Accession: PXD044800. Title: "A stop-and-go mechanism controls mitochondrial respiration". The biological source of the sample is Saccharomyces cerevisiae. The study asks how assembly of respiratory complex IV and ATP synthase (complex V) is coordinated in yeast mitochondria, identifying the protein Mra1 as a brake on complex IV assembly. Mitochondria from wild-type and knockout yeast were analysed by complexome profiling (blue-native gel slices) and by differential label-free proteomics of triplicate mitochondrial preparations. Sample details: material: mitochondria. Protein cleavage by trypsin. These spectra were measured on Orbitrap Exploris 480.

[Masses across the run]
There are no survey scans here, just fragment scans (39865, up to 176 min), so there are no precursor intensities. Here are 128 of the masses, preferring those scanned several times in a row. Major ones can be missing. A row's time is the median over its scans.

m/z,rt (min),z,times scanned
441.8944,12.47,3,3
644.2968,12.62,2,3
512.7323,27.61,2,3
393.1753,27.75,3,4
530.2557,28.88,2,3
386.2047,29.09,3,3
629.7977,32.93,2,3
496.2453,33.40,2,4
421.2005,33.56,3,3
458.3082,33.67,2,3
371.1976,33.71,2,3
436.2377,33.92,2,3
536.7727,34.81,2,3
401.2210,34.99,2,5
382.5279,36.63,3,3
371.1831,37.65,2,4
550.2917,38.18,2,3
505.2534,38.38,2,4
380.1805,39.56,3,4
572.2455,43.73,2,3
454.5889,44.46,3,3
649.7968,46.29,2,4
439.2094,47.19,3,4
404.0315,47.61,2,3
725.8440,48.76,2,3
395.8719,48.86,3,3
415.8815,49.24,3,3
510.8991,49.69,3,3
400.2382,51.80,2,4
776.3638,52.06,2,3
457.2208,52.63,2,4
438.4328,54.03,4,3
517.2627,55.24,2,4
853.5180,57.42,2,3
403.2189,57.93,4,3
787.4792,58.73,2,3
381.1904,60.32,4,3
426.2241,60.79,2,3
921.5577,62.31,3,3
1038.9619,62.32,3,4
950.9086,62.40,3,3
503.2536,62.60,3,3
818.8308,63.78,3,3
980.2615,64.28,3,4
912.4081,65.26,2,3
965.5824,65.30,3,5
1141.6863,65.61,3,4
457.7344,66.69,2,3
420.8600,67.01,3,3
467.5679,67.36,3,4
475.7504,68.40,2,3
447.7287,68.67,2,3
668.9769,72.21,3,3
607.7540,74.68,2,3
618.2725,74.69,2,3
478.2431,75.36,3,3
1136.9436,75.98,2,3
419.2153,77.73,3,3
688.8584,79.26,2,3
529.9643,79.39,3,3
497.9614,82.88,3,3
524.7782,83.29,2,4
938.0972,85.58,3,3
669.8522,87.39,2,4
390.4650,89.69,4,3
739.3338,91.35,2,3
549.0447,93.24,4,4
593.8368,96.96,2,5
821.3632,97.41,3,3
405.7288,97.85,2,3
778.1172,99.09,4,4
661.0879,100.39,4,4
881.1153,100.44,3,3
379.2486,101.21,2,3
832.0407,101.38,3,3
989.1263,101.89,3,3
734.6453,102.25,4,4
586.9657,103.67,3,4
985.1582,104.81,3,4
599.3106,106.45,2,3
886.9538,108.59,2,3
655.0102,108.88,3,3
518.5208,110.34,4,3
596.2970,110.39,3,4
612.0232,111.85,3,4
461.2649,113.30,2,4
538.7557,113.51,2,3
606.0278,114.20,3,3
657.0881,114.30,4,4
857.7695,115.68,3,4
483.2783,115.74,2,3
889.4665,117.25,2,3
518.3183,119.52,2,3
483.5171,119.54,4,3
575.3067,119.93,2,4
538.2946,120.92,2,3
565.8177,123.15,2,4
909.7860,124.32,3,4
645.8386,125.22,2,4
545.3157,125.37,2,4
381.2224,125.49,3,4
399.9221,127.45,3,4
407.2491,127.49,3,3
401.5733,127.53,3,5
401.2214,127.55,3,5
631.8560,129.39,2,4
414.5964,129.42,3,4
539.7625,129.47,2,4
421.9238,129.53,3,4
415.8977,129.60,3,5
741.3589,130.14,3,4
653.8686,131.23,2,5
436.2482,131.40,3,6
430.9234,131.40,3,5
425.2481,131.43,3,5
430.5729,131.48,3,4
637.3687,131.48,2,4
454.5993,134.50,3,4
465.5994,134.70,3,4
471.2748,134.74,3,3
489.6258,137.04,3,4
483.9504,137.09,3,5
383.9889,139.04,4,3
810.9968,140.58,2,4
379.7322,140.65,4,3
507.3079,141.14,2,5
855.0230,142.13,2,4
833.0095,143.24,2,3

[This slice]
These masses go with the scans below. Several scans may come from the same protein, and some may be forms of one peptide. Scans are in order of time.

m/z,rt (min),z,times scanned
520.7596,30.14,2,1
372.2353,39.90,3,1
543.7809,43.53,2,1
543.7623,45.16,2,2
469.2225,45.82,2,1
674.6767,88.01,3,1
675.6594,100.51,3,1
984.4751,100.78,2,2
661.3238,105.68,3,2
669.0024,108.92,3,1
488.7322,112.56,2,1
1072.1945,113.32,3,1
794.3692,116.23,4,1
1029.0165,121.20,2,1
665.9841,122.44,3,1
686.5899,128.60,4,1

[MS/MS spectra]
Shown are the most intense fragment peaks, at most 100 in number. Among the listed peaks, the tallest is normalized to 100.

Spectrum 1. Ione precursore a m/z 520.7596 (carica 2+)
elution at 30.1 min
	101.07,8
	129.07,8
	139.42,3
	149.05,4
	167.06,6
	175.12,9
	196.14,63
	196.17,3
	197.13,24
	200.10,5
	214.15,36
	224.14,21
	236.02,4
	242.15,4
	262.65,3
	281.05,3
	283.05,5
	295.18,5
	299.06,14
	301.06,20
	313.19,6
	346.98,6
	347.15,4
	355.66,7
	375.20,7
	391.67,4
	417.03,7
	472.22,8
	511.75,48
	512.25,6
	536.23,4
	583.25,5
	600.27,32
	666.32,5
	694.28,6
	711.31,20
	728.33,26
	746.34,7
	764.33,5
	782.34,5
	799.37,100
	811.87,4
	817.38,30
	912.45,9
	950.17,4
Assignment: QIAQQD[Dehydrated]AER
Reliability: probable, 90%
Source protein: Prohibitin-1 (PHB1, P40961)
Fragment matches: 175.12 [y1 +R], 375.20 [y3 +AE], 472.22 [y4 +D[Dehydrated]], 600.27 [y5 +Q], 728.33 [y6 +Q], 799.37 [y7 +A], 912.45 [y8 +I], 242.15 [b2 +QI], 313.19 [b3 +A], 666.32 [b6 +QQD[Dehydrated]], 583.25 [y5-NH3], 711.31 [y6-NH3], 355.66 [y6-H2O^2+], 782.34 [y7-NH3], 391.67 [y7-NH3^2+], 224.14 [b2-H2O], 295.18 [b3-H2O], 101.07 [a1], 214.15 [a2], 511.75 [parent-H2O^2+], 512.25 [parent-NH3^2+], 200.10 [int(AQ)]

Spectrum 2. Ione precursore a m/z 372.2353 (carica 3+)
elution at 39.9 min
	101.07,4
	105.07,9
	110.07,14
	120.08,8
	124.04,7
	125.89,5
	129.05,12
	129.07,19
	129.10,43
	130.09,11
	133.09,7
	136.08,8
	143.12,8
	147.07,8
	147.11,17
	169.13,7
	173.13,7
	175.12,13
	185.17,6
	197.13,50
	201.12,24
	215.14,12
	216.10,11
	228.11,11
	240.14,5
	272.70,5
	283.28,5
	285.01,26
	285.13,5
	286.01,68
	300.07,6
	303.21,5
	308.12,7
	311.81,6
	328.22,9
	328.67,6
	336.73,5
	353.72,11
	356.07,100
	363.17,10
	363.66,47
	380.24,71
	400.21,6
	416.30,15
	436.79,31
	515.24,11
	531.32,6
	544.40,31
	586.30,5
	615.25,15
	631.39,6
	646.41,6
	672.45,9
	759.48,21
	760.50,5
Assignment: EIISQKIRK
Reliability: secure, 99%
Source protein: Prohibitin-1 (PHB1, P40961)
Fragment matches: 147.11 [y1 +K], 303.21 [y2 +R], 416.30 [y3 +I], 544.40 [y4 +K], 272.70 [y4^2+], 672.45 [y5 +Q], 336.73 [y5^2+], 759.48 [y6 +S], 380.24 [y6^2+], 436.79 [y7^2+ +I], 129.10 [y1-H2O], 130.09 [y1-NH3], 215.14 [a2], 328.22 [a3], 101.07 [Imm-Q]

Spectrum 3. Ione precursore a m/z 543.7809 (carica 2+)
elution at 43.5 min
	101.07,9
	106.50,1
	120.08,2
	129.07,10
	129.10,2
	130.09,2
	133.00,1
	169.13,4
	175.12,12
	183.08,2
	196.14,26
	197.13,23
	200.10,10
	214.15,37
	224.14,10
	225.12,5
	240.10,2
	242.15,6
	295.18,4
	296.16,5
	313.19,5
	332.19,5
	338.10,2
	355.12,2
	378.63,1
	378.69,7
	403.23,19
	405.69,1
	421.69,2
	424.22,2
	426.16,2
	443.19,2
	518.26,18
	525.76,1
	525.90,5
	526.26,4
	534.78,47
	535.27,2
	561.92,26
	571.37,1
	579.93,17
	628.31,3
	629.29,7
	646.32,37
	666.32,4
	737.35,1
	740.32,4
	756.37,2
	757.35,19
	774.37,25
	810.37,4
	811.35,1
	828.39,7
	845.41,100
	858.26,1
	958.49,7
Against scan 1, this peptide measures about 46.04 Da heavier. The peaks in common include scan 1's b2 and b3. Moved by the same mass: that scan's y4 to 518.26, y5 to 646.32, y6 to 774.37, y7 to 845.41, y8 to 958.49.
Assignment: QIAQQDAE[Methyl]R[Methyl]
Reliability: probable, 85%
Source protein: Prohibitin-1 (PHB1, P40961)
Fragment matches: 332.19 [y2 +E[Methyl]R[Methyl]], 403.23 [y3 +A], 518.26 [y4 +D], 646.32 [y5 +Q], 774.37 [y6 +Q], 845.41 [y7 +A], 958.49 [y8 +I], 242.15 [b2 +QI], 313.19 [b3 +A], 628.31 [y5-H2O], 629.29 [y5-NH3], 756.37 [y6-H2O], 757.35 [y6-NH3], 378.69 [y6-H2O^2+], 828.39 [y7-NH3], 224.14 [b2-H2O], 225.12 [b2-NH3], 295.18 [b3-H2O], 296.16 [b3-NH3], 424.22 [b4-NH3], 666.32 [b6-H2O], 737.35 [b7-H2O], 101.07 [a1], 214.15 [a2], 534.78 [parent-H2O^2+], 535.27 [parent-NH3^2+], 200.10 [int(AQ)], 443.19 [int(AQQD)]

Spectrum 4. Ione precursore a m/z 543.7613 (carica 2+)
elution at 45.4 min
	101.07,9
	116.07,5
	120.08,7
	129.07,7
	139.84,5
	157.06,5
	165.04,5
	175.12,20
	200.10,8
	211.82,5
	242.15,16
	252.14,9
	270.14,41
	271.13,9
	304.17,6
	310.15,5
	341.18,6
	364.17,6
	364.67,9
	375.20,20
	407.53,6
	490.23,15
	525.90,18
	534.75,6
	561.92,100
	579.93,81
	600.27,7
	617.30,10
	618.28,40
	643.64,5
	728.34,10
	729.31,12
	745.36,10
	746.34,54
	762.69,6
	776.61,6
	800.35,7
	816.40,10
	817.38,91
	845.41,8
Assignment: [Formyl]-QIAQQDAER
Reliability: probable, 90%
Source protein: Prohibitin-1 (PHB1, P40961)
Fragment matches: 175.12 [y1 +R], 304.17 [y2 +E], 375.20 [y3 +A], 490.23 [y4 +D], 618.28 [y5 +Q], 746.34 [y6 +Q], 817.38 [y7 +A], 157.06 [b1 +[Formyl]-Q], 270.14 [b2 +I], 341.18 [b3 +A], 600.27 [y5-H2O], 728.34 [y6-H2O], 729.31 [y6-NH3], 364.67 [y6-H2O^2+], 800.35 [y7-NH3], 252.14 [b2-H2O], 129.07 [a1], 242.15 [a2], 534.75 [parent-H2O^2+], 200.10 [int(AQ)], 101.07 [Imm-Q]

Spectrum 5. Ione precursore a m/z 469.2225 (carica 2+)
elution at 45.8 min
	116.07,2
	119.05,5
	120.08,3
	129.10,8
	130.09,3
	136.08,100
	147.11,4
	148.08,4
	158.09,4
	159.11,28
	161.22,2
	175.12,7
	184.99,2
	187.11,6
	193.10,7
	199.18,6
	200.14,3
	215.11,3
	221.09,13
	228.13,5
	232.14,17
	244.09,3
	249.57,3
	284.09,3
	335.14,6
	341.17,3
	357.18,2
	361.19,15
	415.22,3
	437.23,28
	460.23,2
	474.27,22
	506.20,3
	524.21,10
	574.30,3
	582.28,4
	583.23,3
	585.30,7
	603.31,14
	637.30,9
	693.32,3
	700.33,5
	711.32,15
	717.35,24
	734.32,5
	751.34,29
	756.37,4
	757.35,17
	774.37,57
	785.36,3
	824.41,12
Assignment: YGNELEGR
Reliability: secure, 99%
Source protein: HSP70 co-chaperone SNL1 (SNL1, P40548)
Fragment matches: 175.12 [y1 +R], 232.14 [y2 +G], 361.19 [y3 +E], 474.27 [y4 +L], 603.31 [y5 +E], 717.35 [y6 +N], 774.37 [y7 +G], 221.09 [b2 +YG], 335.14 [b3 +N], 158.09 [y1-NH3], 215.11 [y2-NH3], 585.30 [y5-H2O], 700.33 [y6-NH3], 756.37 [y7-H2O], 757.35 [y7-NH3], 193.10 [a2], 244.09 [int(NE)], 357.18 [int(NEL)], 136.08 [Imm-Y]

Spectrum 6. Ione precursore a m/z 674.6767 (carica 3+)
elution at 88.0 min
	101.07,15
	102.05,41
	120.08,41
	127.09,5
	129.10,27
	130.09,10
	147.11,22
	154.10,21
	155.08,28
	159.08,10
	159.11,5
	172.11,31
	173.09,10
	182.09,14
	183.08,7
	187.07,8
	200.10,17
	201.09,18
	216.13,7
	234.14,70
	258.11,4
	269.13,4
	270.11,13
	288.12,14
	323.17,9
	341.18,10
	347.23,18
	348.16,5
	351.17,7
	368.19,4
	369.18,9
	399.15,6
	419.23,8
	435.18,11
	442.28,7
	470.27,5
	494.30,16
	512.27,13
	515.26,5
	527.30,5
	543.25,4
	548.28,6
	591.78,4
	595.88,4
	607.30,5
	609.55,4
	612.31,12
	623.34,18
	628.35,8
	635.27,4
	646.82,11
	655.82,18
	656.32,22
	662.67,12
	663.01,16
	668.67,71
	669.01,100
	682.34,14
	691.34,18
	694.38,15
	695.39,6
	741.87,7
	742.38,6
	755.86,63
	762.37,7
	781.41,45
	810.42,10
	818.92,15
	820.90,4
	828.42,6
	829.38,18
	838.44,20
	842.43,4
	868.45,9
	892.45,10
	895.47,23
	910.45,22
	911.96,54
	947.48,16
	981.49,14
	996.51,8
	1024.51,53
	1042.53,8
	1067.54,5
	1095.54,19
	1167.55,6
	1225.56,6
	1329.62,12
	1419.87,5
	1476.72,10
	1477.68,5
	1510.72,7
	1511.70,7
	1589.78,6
Assignment: QASVIRAEGEAESAEFISK
Reliability: secure, 99%
Source protein: Prohibitin-1 (PHB1, P40961)
Fragment matches: 147.11 [y1 +K], 234.14 [y2 +S], 347.23 [y3 +I], 494.30 [y4 +F], 623.34 [y5 +E], 694.38 [y6 +A], 781.41 [y7 +S], 910.45 [y8 +E], 981.49 [y9 +A], 1167.55 [y11 +GE], 762.37 [y14^2+ +RAE], 818.92 [y15^2+ +I], 868.45 [y16^2+ +V], 911.96 [y17^2+ +S], 947.48 [y18^2+ +A], 200.10 [b2 +QA], 129.10 [y1-H2O], 130.09 [y1-NH3], 216.13 [y2-H2O], 182.09 [b2-H2O], 183.08 [b2-NH3], 269.13 [b3-H2O], 270.11 [b3-NH3], 369.18 [b4-NH3], 838.44 [b8-NH3], 419.23 [b8-H2O^2+], 895.47 [b9-NH3], 1024.51 [b10-NH3], 512.27 [b10-H2O^2+], 1095.54 [b11-NH3], 548.28 [b11-NH3^2+], 612.31 [b12-H2O^2+], 655.82 [b13-H2O^2+], 691.34 [b14-H2O^2+], 1510.72 [b15-H2O], 1511.70 [b15-NH3], 755.86 [b15-H2O^2+], 101.07 [a1], 172.11 [a2], 668.67 [parent-H2O^3+], 669.01 [parent-NH3^3+], 159.08 [int(AS)], 173.09 [int(AE-CO)], 187.07 [int(EG)], 201.09 [int(AE)], 258.11 [int(AEG)], 288.12 [int(AES)], 348.16 [int(AEF)], 435.18 [int(SAEF)], 470.27 [int(IRAE)], 102.05 [Imm-E], 120.08 [Imm-F], 656.32 [b13-H2O^2+ M+1]

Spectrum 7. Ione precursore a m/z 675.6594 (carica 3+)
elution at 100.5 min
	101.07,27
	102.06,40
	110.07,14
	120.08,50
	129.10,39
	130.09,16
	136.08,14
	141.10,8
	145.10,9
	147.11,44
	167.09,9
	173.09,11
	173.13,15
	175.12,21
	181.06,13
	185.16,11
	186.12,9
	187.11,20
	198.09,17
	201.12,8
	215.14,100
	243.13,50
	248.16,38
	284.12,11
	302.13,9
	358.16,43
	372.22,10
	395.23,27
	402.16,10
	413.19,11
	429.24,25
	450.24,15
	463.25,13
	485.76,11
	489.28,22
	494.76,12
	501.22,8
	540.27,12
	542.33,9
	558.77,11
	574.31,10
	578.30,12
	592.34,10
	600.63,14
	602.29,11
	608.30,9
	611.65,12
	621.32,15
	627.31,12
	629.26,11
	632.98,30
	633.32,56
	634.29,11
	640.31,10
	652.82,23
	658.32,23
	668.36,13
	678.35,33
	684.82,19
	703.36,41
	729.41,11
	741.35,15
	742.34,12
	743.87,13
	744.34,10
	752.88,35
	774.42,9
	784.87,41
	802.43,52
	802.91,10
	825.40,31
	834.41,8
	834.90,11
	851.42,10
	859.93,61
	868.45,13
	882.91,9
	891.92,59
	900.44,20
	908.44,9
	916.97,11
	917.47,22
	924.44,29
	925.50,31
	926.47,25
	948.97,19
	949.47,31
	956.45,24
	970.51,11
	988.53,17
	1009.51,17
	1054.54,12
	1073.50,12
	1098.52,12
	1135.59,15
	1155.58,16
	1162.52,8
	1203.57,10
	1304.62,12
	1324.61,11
Assignment: LEDVSITH[Carbamidomethyl]M[Oxidation]TFGPEFTK
Reliability: probable, 90%
Source protein: Prohibitin-1 (PHB1, P40961)
Fragment matches: 147.11 [y1 +K], 248.16 [y2 +T], 395.23 [y3 +F], 621.32 [y5 +PE], 678.35 [y6 +G], 825.40 [y7 +F], 926.47 [y8 +T], 1073.50 [y9 +M[Oxidation]], 634.29 [y10^2+ +H[Carbamidomethyl]], 684.82 [y11^2+ +T], 741.35 [y12^2+ +I], 784.87 [y13^2+ +S], 834.41 [y14^2+ +V], 891.92 [y15^2+ +D], 956.45 [y16^2+ +E], 243.13 [b2 +LE], 358.16 [b3 +D], 129.10 [y1-H2O], 130.09 [y1-NH3], 908.44 [y8-H2O], 602.29 [y10-CH4SO^2+], 652.82 [y11-CH4SO^2+], 752.88 [y13-CH4SO^2+], 859.93 [y15-CH4SO^2+], 882.91 [y15-H2O^2+], 924.44 [y16-CH4SO^2+], 742.34 [b13-H2O^2+], 215.14 [a2], 284.12 [int(GPE)], 302.13 [int(DVS)], 102.06 [Imm-E], 110.07 [Imm-H], 120.08 [Imm-F]

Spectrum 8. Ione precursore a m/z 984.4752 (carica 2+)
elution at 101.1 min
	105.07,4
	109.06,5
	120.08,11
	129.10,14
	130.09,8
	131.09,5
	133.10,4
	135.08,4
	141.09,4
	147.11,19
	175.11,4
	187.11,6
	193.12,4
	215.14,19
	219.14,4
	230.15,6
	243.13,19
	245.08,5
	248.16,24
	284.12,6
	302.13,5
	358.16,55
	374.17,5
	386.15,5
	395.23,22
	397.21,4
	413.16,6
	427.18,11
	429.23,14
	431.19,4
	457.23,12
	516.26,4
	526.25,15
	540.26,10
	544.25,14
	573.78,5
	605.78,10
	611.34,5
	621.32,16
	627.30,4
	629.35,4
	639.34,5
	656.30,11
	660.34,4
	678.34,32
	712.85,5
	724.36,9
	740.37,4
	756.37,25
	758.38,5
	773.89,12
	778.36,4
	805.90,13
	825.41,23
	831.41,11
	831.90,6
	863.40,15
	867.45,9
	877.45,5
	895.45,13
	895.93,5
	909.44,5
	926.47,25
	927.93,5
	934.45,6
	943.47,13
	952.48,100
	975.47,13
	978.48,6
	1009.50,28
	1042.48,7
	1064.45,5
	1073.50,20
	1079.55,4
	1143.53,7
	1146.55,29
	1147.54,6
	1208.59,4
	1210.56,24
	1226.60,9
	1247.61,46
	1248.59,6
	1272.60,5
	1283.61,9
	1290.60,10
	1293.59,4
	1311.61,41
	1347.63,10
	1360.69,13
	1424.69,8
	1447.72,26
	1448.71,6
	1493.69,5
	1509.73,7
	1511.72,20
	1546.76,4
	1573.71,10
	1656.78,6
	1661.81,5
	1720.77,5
Compared with scan 7, this peptide measures about 57.02 Da lighter. Shared peaks include scan 7's y1, y2, y3, y5, y6, y7, y8 and y9. Moved by the same mass, divided by the ion's charge: scan 7's y10^2+ to 605.78, y11^2+ to 656.30, y12^2+ to 712.85, y13^2+ to 756.37, y14^2+ to 805.90.
Assignment: LEDVSITHM[Oxidation]TFGPEFTK
Reliability: secure, 99%
Source protein: Prohibitin-1 (PHB1, P40961)
Fragment matches: 147.11 [y1 +K], 248.16 [y2 +T], 395.23 [y3 +F], 621.32 [y5 +PE], 678.34 [y6 +G], 825.41 [y7 +F], 926.47 [y8 +T], 1073.50 [y9 +M[Oxidation]], 1210.56 [y10 +H], 605.78 [y10^2+], 1311.61 [y11 +T], 656.30 [y11^2+], 1424.69 [y12 +I], 712.85 [y12^2+], 1511.72 [y13 +S], 756.37 [y13^2+], 805.90 [y14^2+ +V], 863.40 [y15^2+ +D], 927.93 [y16^2+ +E], 243.13 [b2 +LE], 358.16 [b3 +D], 457.23 [b4 +V], 544.25 [b5 +S], 758.38 [b7 +IT], 895.45 [b8 +H], 1042.48 [b9 +M[Oxidation]], 1143.53 [b10 +T], 1290.60 [b11 +F], 1347.63 [b12 +G], 1573.71 [b14 +PE], 1720.77 [b15 +F], 129.10 [y1-H2O], 130.09 [y1-NH3], 230.15 [y2-H2O], 660.34 [y6-H2O], 909.44 [y8-NH3], 1009.50 [y9-CH4SO], 1146.55 [y10-CH4SO], 573.78 [y10-CH4SO^2+], 1247.61 [y11-CH4SO], 1293.59 [y11-H2O], 1360.69 [y12-CH4SO], 1447.72 [y13-CH4SO], 1493.69 [y13-H2O], 724.36 [y13-CH4SO^2+], 773.89 [y14-CH4SO^2+], 1661.81 [y15-CH4SO], 831.41 [y15-CH4SO^2+], 895.93 [y16-CH4SO^2+], 526.25 [b5-H2O], 639.34 [b6-H2O], 740.37 [b7-H2O], 877.45 [b8-H2O], 978.48 [b9-CH4SO], 1226.60 [b11-CH4SO], 1272.60 [b11-H2O], 1509.73 [b14-CH4SO], 778.36 [b14-H2O^2+], 1656.78 [b15-CH4SO], 215.14 [a2], 429.23 [a4], 867.45 [a8], 952.48 [parent-CH4SO^2+], 975.47 [parent-H2O^2+], 187.11 [int(VS)], 245.08 [int(ED)], 284.12 [int(GPE)], 302.13 [int(DVS)], 374.17 [int(PEF)], 386.15 [int(THM[Oxidation])], 120.08 [Imm-F]

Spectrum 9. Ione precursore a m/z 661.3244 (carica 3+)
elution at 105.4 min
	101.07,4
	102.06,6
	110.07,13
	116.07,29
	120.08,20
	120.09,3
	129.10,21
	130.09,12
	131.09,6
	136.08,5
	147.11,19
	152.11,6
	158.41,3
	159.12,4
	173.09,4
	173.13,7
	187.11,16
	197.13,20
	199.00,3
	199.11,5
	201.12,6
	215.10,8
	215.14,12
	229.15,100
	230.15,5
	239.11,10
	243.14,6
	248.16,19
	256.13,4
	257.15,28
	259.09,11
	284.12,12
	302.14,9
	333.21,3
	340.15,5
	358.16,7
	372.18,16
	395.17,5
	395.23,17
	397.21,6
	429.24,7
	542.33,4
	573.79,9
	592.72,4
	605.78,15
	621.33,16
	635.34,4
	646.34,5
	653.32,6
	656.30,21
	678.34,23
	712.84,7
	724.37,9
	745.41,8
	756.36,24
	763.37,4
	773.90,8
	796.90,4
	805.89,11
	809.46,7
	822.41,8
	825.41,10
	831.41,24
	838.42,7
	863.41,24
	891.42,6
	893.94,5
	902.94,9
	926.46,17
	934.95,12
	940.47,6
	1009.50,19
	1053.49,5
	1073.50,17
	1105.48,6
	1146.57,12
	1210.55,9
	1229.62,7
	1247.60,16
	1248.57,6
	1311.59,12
Against scan 8, the neutral mass is about 14.02 Da heavier. The peaks in common include scan 8's y10, y10^2+, y11, y11^2+, y12^2+, y13^2+, y14^2+ and y15^2+. Shifted by that mass, divided by the ion's charge: scan 8's b2 to 257.15, b3 to 372.18, y16^2+ to 934.95.
Assignment: LE[Methyl]DVSITHM[Oxidation]TFGPEFTK
Reliability: probable, 90%
Source protein: Prohibitin-1 (PHB1, P40961)
Fragment matches: 147.11 [y1 +K], 248.16 [y2 +T], 395.23 [y3 +F], 621.33 [y5 +PE], 678.34 [y6 +G], 825.41 [y7 +F], 926.46 [y8 +T], 1073.50 [y9 +M[Oxidation]], 1210.55 [y10 +H], 605.78 [y10^2+], 1311.59 [y11 +T], 656.30 [y11^2+], 712.84 [y12^2+ +I], 756.36 [y13^2+ +S], 805.89 [y14^2+ +V], 863.41 [y15^2+ +D], 934.95 [y16^2+ +E[Methyl]], 257.15 [b2 +LE[Methyl]], 372.18 [b3 +D], 129.10 [y1-H2O], 130.09 [y1-NH3], 230.15 [y2-H2O], 116.07 [y2-NH3^2+], 1009.50 [y9-CH4SO], 573.79 [y10-CH4SO^2+], 1247.60 [y11-CH4SO], 773.90 [y14-CH4SO^2+], 796.90 [y14-H2O^2+], 831.41 [y15-CH4SO^2+], 902.94 [y16-CH4SO^2+], 229.15 [a2], 173.13 [int(SI-CO)], 187.11 [int(VS)], 197.13 [int(IT-H2O)], 201.12 [int(SI)], 215.10 [int(DV)], 215.14 [int(IT)], 239.11 [int(TH)], 259.09 [int(E[Methyl]D)], 284.12 [int(GPE)], 302.14 [int(DVS)], 358.16 [int(E[Methyl]DV)], 102.06 [Imm-E], 110.07 [Imm-H], 120.08 [Imm-F]

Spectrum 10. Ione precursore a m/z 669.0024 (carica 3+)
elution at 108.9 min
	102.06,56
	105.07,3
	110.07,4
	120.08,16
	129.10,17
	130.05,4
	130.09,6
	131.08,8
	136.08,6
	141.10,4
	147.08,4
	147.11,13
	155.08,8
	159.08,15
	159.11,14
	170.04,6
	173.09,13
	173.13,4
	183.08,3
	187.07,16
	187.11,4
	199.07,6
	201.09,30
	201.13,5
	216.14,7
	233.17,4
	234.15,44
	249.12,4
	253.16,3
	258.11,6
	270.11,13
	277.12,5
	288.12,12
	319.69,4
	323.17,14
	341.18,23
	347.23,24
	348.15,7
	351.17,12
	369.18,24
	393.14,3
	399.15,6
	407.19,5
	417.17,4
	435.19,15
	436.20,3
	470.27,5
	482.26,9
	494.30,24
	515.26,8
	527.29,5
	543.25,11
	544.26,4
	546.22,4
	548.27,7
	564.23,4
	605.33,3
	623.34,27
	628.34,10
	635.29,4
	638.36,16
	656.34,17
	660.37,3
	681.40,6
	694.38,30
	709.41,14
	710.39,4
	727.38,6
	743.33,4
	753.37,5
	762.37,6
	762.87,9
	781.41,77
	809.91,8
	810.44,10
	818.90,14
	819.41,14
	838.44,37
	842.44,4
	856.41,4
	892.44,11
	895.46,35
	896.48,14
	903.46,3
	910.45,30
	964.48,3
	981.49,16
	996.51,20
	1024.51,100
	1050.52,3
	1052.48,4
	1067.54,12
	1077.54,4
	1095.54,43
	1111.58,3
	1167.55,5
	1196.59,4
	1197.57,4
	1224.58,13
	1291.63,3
Relative to scan 6, this peptide measures about 17.02 Da lighter. Shared peaks include scan 6's y5, y6, y7, y8, y9, y11, y14^2+ and y15^2+. Shifted by that mass: scan 6's b2 to 183.08.
Assignment: [Gln->pyro-Glu]-QASVIRAEGEAESAEFISK
Reliability: secure, 99%
Source protein: Prohibitin-1 (PHB1, P40961)
Fragment matches: 147.11 [y1 +K], 234.15 [y2 +S], 347.23 [y3 +I], 494.30 [y4 +F], 623.34 [y5 +E], 694.38 [y6 +A], 781.41 [y7 +S], 910.45 [y8 +E], 981.49 [y9 +A], 1167.55 [y11 +GE], 762.37 [y14^2+ +RAE], 818.90 [y15^2+ +I], 183.08 [b2 +[Gln->pyro-Glu]-QA], 270.11 [b3 +S], 369.18 [b4 +V], 482.26 [b5 +I], 638.36 [b6 +R], 319.69 [b6^2+], 709.41 [b7 +A], 838.44 [b8 +E], 895.46 [b9 +G], 1024.51 [b10 +E], 1095.54 [b11 +A], 548.27 [b11^2+], 1224.58 [b12 +E], 129.10 [y1-H2O], 130.09 [y1-NH3], 216.14 [y2-H2O], 605.33 [y5-H2O], 892.44 [y8-H2O], 753.37 [y14-H2O^2+], 809.91 [y15-H2O^2+], 903.46 [y17-NH3^2+], 351.17 [b4-H2O], 1077.54 [b11-H2O], 155.08 [a2], 341.18 [a4], 996.51 [a10], 1067.54 [a11], 1196.59 [a12], 131.08 [int(AS-CO)], 159.08 [int(AS)], 173.09 [int(AE-CO)], 173.13 [int(IS-CO)], 187.07 [int(EG)], 201.09 [int(AE)], 201.13 [int(IS)], 249.12 [int(EF-CO)], 258.11 [int(AEG)], 277.12 [int(EF)], 288.12 [int(AES)], 348.15 [int(AEF)], 435.19 [int(SAEF)], 470.27 [int(IRAE)], 102.06 [Imm-E], 120.08 [Imm-F], 762.87 [y14^2+ M+1]

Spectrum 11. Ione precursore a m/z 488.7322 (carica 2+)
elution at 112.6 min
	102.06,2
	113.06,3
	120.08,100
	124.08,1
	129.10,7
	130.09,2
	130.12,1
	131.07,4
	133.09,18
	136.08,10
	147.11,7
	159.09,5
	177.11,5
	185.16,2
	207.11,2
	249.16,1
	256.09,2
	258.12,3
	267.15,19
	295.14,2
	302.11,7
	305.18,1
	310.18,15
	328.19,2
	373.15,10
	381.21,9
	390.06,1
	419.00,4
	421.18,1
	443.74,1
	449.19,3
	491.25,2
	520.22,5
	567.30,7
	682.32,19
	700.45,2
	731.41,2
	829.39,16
Assignment: FFDIKC[Trioxidation]R
Reliability: favoured, 75%
Source protein: C-1-tetrahydrofolate synthase, mitochondrial (MIS1, P09440), if the peptide is right
Fragment matches: 567.30 [y4], 682.32 [y5 +D], 829.39 [y6 +F], 295.14 [b2 +FF], 267.15 [a2], 120.08 [Imm-F]

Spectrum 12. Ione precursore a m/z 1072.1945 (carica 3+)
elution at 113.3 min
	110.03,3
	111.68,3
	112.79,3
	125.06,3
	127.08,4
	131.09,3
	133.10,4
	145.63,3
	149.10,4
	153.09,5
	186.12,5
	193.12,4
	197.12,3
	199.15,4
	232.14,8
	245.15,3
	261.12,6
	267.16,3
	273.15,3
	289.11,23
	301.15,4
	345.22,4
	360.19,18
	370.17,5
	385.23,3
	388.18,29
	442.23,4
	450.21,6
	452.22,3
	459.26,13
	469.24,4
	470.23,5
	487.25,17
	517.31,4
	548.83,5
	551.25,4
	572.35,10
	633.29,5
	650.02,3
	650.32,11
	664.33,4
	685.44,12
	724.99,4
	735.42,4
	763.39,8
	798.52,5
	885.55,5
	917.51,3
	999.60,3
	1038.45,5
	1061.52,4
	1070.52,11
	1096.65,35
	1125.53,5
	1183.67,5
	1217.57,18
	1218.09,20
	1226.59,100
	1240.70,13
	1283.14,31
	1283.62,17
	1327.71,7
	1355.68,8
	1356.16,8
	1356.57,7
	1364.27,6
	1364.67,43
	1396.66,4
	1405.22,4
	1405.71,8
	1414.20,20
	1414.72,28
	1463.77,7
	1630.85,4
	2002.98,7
Assignment: SSNVVYLPSQHSGGGNSESSGSPNSLLLNIGR
Reliability: secure, 99%
Source protein: Prohibitin-1 (PHB1, P40961)
Fragment matches: 232.14 [y2 +GR], 345.22 [y3 +I], 459.26 [y4 +N], 572.35 [y5 +L], 685.44 [y6 +L], 798.52 [y7 +L], 885.55 [y8 +S], 999.60 [y9 +N], 1096.65 [y10 +P], 548.83 [y10^2+], 1183.67 [y11 +S], 1240.70 [y12 +G], 1327.71 [y13 +S], 1630.85 [y16 +SES], 2002.98 [y21], 1070.52 [y22^2+ +H], 1226.59 [y25^2+ +PSQ], 1283.14 [y26^2+ +L], 1364.67 [y27^2+ +Y], 1414.20 [y28^2+ +V], 289.11 [b3 +SSN], 388.18 [b4 +V], 487.25 [b5 +V], 650.32 [b6 +Y], 763.39 [b7 +L], 1061.52 [y22-H2O^2+], 1125.53 [y23-H2O^2+], 1217.57 [y25-H2O^2+], 1218.09 [y25-NH3^2+], 1355.68 [y27-H2O^2+], 1356.16 [y27-NH3^2+], 1405.22 [y28-H2O^2+], 1405.71 [y28-NH3^2+], 370.17 [b4-H2O], 469.24 [b5-H2O], 470.23 [b5-NH3], 633.29 [b6-NH3], 1396.66 [b14-NH3], 261.12 [a3], 360.19 [a4], 199.15 [int(VV)], 301.15 [int(SNV)], 450.21 [int(PSQH)]

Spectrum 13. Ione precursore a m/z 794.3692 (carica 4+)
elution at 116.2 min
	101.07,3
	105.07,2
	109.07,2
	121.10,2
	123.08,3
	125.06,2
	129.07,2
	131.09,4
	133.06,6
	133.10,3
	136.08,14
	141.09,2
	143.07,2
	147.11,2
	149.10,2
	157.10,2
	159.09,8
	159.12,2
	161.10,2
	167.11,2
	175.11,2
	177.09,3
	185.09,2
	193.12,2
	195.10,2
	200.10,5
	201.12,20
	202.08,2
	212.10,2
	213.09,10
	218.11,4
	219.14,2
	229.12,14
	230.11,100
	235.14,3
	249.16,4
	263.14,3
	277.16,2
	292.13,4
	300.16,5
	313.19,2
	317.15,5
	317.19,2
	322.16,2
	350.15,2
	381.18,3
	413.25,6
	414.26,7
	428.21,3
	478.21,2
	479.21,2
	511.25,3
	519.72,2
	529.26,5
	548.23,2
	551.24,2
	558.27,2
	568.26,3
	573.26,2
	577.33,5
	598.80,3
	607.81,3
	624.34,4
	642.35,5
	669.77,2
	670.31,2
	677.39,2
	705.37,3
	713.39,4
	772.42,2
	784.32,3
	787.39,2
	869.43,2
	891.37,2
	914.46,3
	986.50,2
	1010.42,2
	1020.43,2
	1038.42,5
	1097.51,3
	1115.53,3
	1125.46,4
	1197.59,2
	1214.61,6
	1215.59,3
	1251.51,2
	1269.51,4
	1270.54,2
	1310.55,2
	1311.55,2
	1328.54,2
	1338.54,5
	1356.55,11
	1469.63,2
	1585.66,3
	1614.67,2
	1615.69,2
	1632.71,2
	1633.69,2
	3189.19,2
Assignment: DIAQTLANSSNVVYLPSQHSGGGNSESSGSPN
Reliability: probable, 90%
Source protein: Prohibitin-1 (PHB1, P40961)
Fragment matches: 133.06 [y1 +N], 230.11 [y2 +P], 317.15 [y3 +S], 548.23 [y6 +SSG], 1585.66 [y17], 229.12 [b2 +DI], 300.16 [b3 +A], 428.21 [b4 +Q], 529.26 [b5 +T], 642.35 [b6 +L], 713.39 [b7 +A], 914.46 [b9 +NS], 1115.53 [b11 +SN], 1214.61 [b12 +V], 212.10 [y2-H2O], 213.09 [y2-NH3], 784.32 [y17-H2O^2+], 511.25 [b5-H2O], 624.34 [b6-H2O], 1097.51 [b11-H2O], 1197.59 [b12-NH3], 201.12 [a2], 185.09 [int(PS)], 200.10 [int(AQ)], 202.08 [int(NS)], 235.14 [int(VY-CO)], 263.14 [int(VY)], 313.19 [int(IAQ)], 101.07 [Imm-Q], 136.08 [Imm-Y]

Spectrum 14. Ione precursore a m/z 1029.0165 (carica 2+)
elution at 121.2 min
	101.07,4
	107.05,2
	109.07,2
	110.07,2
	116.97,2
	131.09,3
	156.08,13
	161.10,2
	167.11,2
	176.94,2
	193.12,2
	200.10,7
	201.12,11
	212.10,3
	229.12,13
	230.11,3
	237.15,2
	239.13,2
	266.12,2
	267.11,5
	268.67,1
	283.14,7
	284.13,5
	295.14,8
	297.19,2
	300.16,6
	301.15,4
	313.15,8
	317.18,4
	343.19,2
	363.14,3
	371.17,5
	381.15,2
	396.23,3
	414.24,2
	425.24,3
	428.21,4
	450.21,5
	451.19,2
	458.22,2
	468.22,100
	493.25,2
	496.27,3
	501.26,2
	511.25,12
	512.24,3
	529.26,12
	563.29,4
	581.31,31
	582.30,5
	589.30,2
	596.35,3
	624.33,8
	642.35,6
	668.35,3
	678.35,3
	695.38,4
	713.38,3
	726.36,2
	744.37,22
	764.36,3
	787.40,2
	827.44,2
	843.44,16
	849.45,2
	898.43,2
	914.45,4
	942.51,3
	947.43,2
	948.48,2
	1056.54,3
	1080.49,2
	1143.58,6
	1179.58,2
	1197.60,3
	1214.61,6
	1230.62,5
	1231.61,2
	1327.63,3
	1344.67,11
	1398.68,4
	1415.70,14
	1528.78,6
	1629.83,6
Against scan 13, the neutral mass is about 1117.43 Da lighter. The peaks in common include scan 13's b2, b3, b4, b5, b6, b7, b9 and b12. Moved by the same mass: scan 13's y17 to 468.22 (y4 here).
Assignment: DIAQTLANSSNVVYLPSQH
Reliability: secure, 99%
Source protein: Prohibitin-1 (PHB1, P40961)
Fragment matches: 156.08 [y1 +H], 284.13 [y2 +Q], 371.17 [y3 +S], 468.22 [y4 +P], 581.31 [y5 +L], 744.37 [y6 +Y], 843.44 [y7 +V], 942.51 [y8 +V], 1056.54 [y9 +N], 1143.58 [y10 +S], 1230.62 [y11 +S], 1344.67 [y12 +N], 1415.70 [y13 +A], 1528.78 [y14 +L], 1629.83 [y15 +T], 229.12 [b2 +DI], 300.16 [b3 +A], 428.21 [b4 +Q], 529.26 [b5 +T], 642.35 [b6 +L], 713.38 [b7 +A], 827.44 [b8 +N], 914.45 [b9 +S], 1214.61 [b12 +SNV], 267.11 [y2-NH3], 450.21 [y4-H2O], 451.19 [y4-NH3], 563.29 [y5-H2O], 726.36 [y6-H2O], 1327.63 [y12-NH3], 1398.68 [y13-NH3], 511.25 [b5-H2O], 512.24 [b5-NH3], 624.33 [b6-H2O], 695.38 [b7-H2O], 201.12 [a2], 501.26 [a5], 200.10 [int(AQ)], 212.10 [int(QT-H2O)], 230.11 [int(QT)], 283.14 [int(AQT-H2O)], 301.15 [int(AQT)], 414.24 [int(IAQT)], 101.07 [Imm-Q], 110.07 [Imm-H]

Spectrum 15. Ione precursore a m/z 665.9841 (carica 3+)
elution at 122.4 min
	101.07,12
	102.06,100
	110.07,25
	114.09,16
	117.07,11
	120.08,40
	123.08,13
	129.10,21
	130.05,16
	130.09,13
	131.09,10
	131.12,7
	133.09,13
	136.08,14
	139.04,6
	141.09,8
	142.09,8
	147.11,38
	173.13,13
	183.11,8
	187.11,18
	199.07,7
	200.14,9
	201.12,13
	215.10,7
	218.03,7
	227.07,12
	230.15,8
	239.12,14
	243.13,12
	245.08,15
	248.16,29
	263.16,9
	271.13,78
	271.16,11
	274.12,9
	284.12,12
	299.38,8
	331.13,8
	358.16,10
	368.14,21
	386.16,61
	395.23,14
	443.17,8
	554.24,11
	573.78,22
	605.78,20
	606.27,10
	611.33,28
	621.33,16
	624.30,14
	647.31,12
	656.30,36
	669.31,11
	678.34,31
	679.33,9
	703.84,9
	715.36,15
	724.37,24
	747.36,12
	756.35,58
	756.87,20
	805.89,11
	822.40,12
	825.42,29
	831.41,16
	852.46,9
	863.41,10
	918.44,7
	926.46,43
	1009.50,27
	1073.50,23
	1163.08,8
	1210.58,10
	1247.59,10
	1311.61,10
Relative to scan 8, this peptide measures about 27.99 Da heavier. The peaks in common include scan 8's y9, y10, y10^2+, y11, y11^2+, y13^2+, y14^2+ and y15^2+. Moved by the same mass: scan 8's b2 to 271.13, b3 to 386.16.
Assignment: [Formyl]-LEDVSITHM[Oxidation]TFGPEFTK
Reliability: favoured, 80%
Source protein: Prohibitin-1 (PHB1, P40961), if the peptide is right
Fragment matches: 147.11 [y1 +K], 248.16 [y2 +T], 395.23 [y3 +F], 621.33 [y5 +PE], 678.34 [y6 +G], 825.42 [y7 +F], 926.46 [y8 +T], 1073.50 [y9 +M[Oxidation]], 1210.58 [y10 +H], 605.78 [y10^2+], 1311.61 [y11 +T], 656.30 [y11^2+], 756.35 [y13^2+ +SI], 805.89 [y14^2+ +V], 863.41 [y15^2+ +D], 142.09 [b1 +[Formyl]-L], 271.13 [b2 +E], 386.16 [b3 +D], 129.10 [y1-H2O], 130.09 [y1-NH3], 230.15 [y2-H2O], 1009.50 [y9-CH4SO], 573.78 [y10-CH4SO^2+], 647.31 [y11-H2O^2+], 703.84 [y12-H2O^2+], 747.36 [y13-H2O^2+], 831.41 [y15-CH4SO^2+], 368.14 [b3-H2O], 554.24 [b5-H2O], 114.09 [a1], 243.13 [a2], 358.16 [a3], 173.13 [int(SI-CO)], 183.11 [int(SI-H2O)], 187.11 [int(VS)], 201.12 [int(SI)], 215.10 [int(DV)], 227.07 [int(ED-H2O)], 239.12 [int(TH)], 245.08 [int(ED)], 284.12 [int(GPE)], 102.06 [Imm-E], 110.07 [Imm-H], 120.08 [Imm-F]

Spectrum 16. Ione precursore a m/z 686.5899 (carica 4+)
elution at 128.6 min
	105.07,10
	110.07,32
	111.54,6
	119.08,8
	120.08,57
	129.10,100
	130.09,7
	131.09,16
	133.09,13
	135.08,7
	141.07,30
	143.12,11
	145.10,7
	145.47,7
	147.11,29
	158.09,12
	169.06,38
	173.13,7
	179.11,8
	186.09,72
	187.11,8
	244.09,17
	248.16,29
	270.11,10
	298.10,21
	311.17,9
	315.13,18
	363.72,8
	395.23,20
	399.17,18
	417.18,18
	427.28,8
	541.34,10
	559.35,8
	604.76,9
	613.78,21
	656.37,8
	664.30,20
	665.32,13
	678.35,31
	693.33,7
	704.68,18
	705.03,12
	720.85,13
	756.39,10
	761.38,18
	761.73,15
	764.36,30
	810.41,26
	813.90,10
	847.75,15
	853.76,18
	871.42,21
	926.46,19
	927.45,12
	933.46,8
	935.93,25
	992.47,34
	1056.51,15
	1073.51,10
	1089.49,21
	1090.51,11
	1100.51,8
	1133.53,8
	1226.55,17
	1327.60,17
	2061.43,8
Compared with scan 7, the neutral mass is about 718.37 Da heavier. The peaks in common include scan 7's y1, y2, y3, y6 and y8.
Assignment: ANEFGIKLEDVSITHM[Dioxidation]TFGPEFTK
Reliability: probable, 90%
Source protein: Prohibitin-1 (PHB1, P40961)
Fragment matches: 147.11 [y1 +K], 248.16 [y2 +T], 395.23 [y3 +F], 311.17 [y5^2+ +PE], 678.35 [y6 +G], 926.46 [y8 +TF], 1089.49 [y9 +M[Dioxidation]], 1226.55 [y10 +H], 613.78 [y10^2+], 1327.60 [y11 +T], 664.30 [y11^2+], 720.85 [y12^2+ +I], 764.36 [y13^2+ +S], 813.90 [y14^2+ +V], 871.42 [y15^2+ +D], 935.93 [y16^2+ +E], 992.47 [y17^2+ +L], 1056.51 [y18^2+ +K], 704.68 [y18^3+], 761.38 [y20^3+ +GI], 810.41 [y21^3+ +F], 186.09 [b2 +AN], 315.13 [b3 +E], 129.10 [y1-H2O], 130.09 [y1-NH3], 604.76 [y10-H2O^2+], 169.06 [b2-NH3], 298.10 [b3-NH3], 1100.51 [b10-NH3], 158.09 [a2], 187.11 [int(VS)], 244.09 [int(NE)], 110.07 [Imm-H], 120.08 [Imm-F]

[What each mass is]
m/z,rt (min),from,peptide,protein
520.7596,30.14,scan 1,QIAQQD[Dehydrated]AER,PHB1
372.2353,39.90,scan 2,EIISQKIRK,PHB1
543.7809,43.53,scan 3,QIAQQDAE[Methyl]R[Methyl],PHB1
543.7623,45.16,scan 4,[Formyl]-QIAQQDAER,PHB1
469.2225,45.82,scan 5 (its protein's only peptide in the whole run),YGNELEGR,SNL1 (rests on one peptide)
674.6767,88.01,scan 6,QASVIRAEGEAESAEFISK,PHB1
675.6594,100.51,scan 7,LEDVSITH[Carbamidomethyl]M[Oxidation]TFGPEFTK,PHB1
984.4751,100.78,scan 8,LEDVSITHM[Oxidation]TFGPEFTK,PHB1
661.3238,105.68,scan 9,LE[Methyl]DVSITHM[Oxidation]TFGPEFTK,PHB1
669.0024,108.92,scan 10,[Gln->pyro-Glu]-QASVIRAEGEAESAEFISK,PHB1
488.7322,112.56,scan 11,FFDIKC[Trioxidation]R (uncertain),"MIS1, if the peptide is right"
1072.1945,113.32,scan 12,SSNVVYLPSQHSGGGNSESSGSPNSLLLNIGR,PHB1
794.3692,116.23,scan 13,DIAQTLANSSNVVYLPSQHSGGGNSESSGSPN,PHB1
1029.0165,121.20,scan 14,DIAQTLANSSNVVYLPSQH,PHB1
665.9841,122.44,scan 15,[Formyl]-LEDVSITHM[Oxidation]TFGPEFTK (uncertain),"PHB1, if the peptide is right"
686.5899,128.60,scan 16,ANEFGIKLEDVSITHM[Dioxidation]TFGPEFTK,PHB1

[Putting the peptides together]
- Scans 1, 2, 3, 4, 6, 7, 8, 9, 10, 12, 13, 14 and 16: 8 peptides of Prohibitin-1 (PHB1, P40961). These scans cover residues 146-154, 160-183, 189-197, 210-228 and 248-287 of its 287 residues. Scan 15 may belong here too.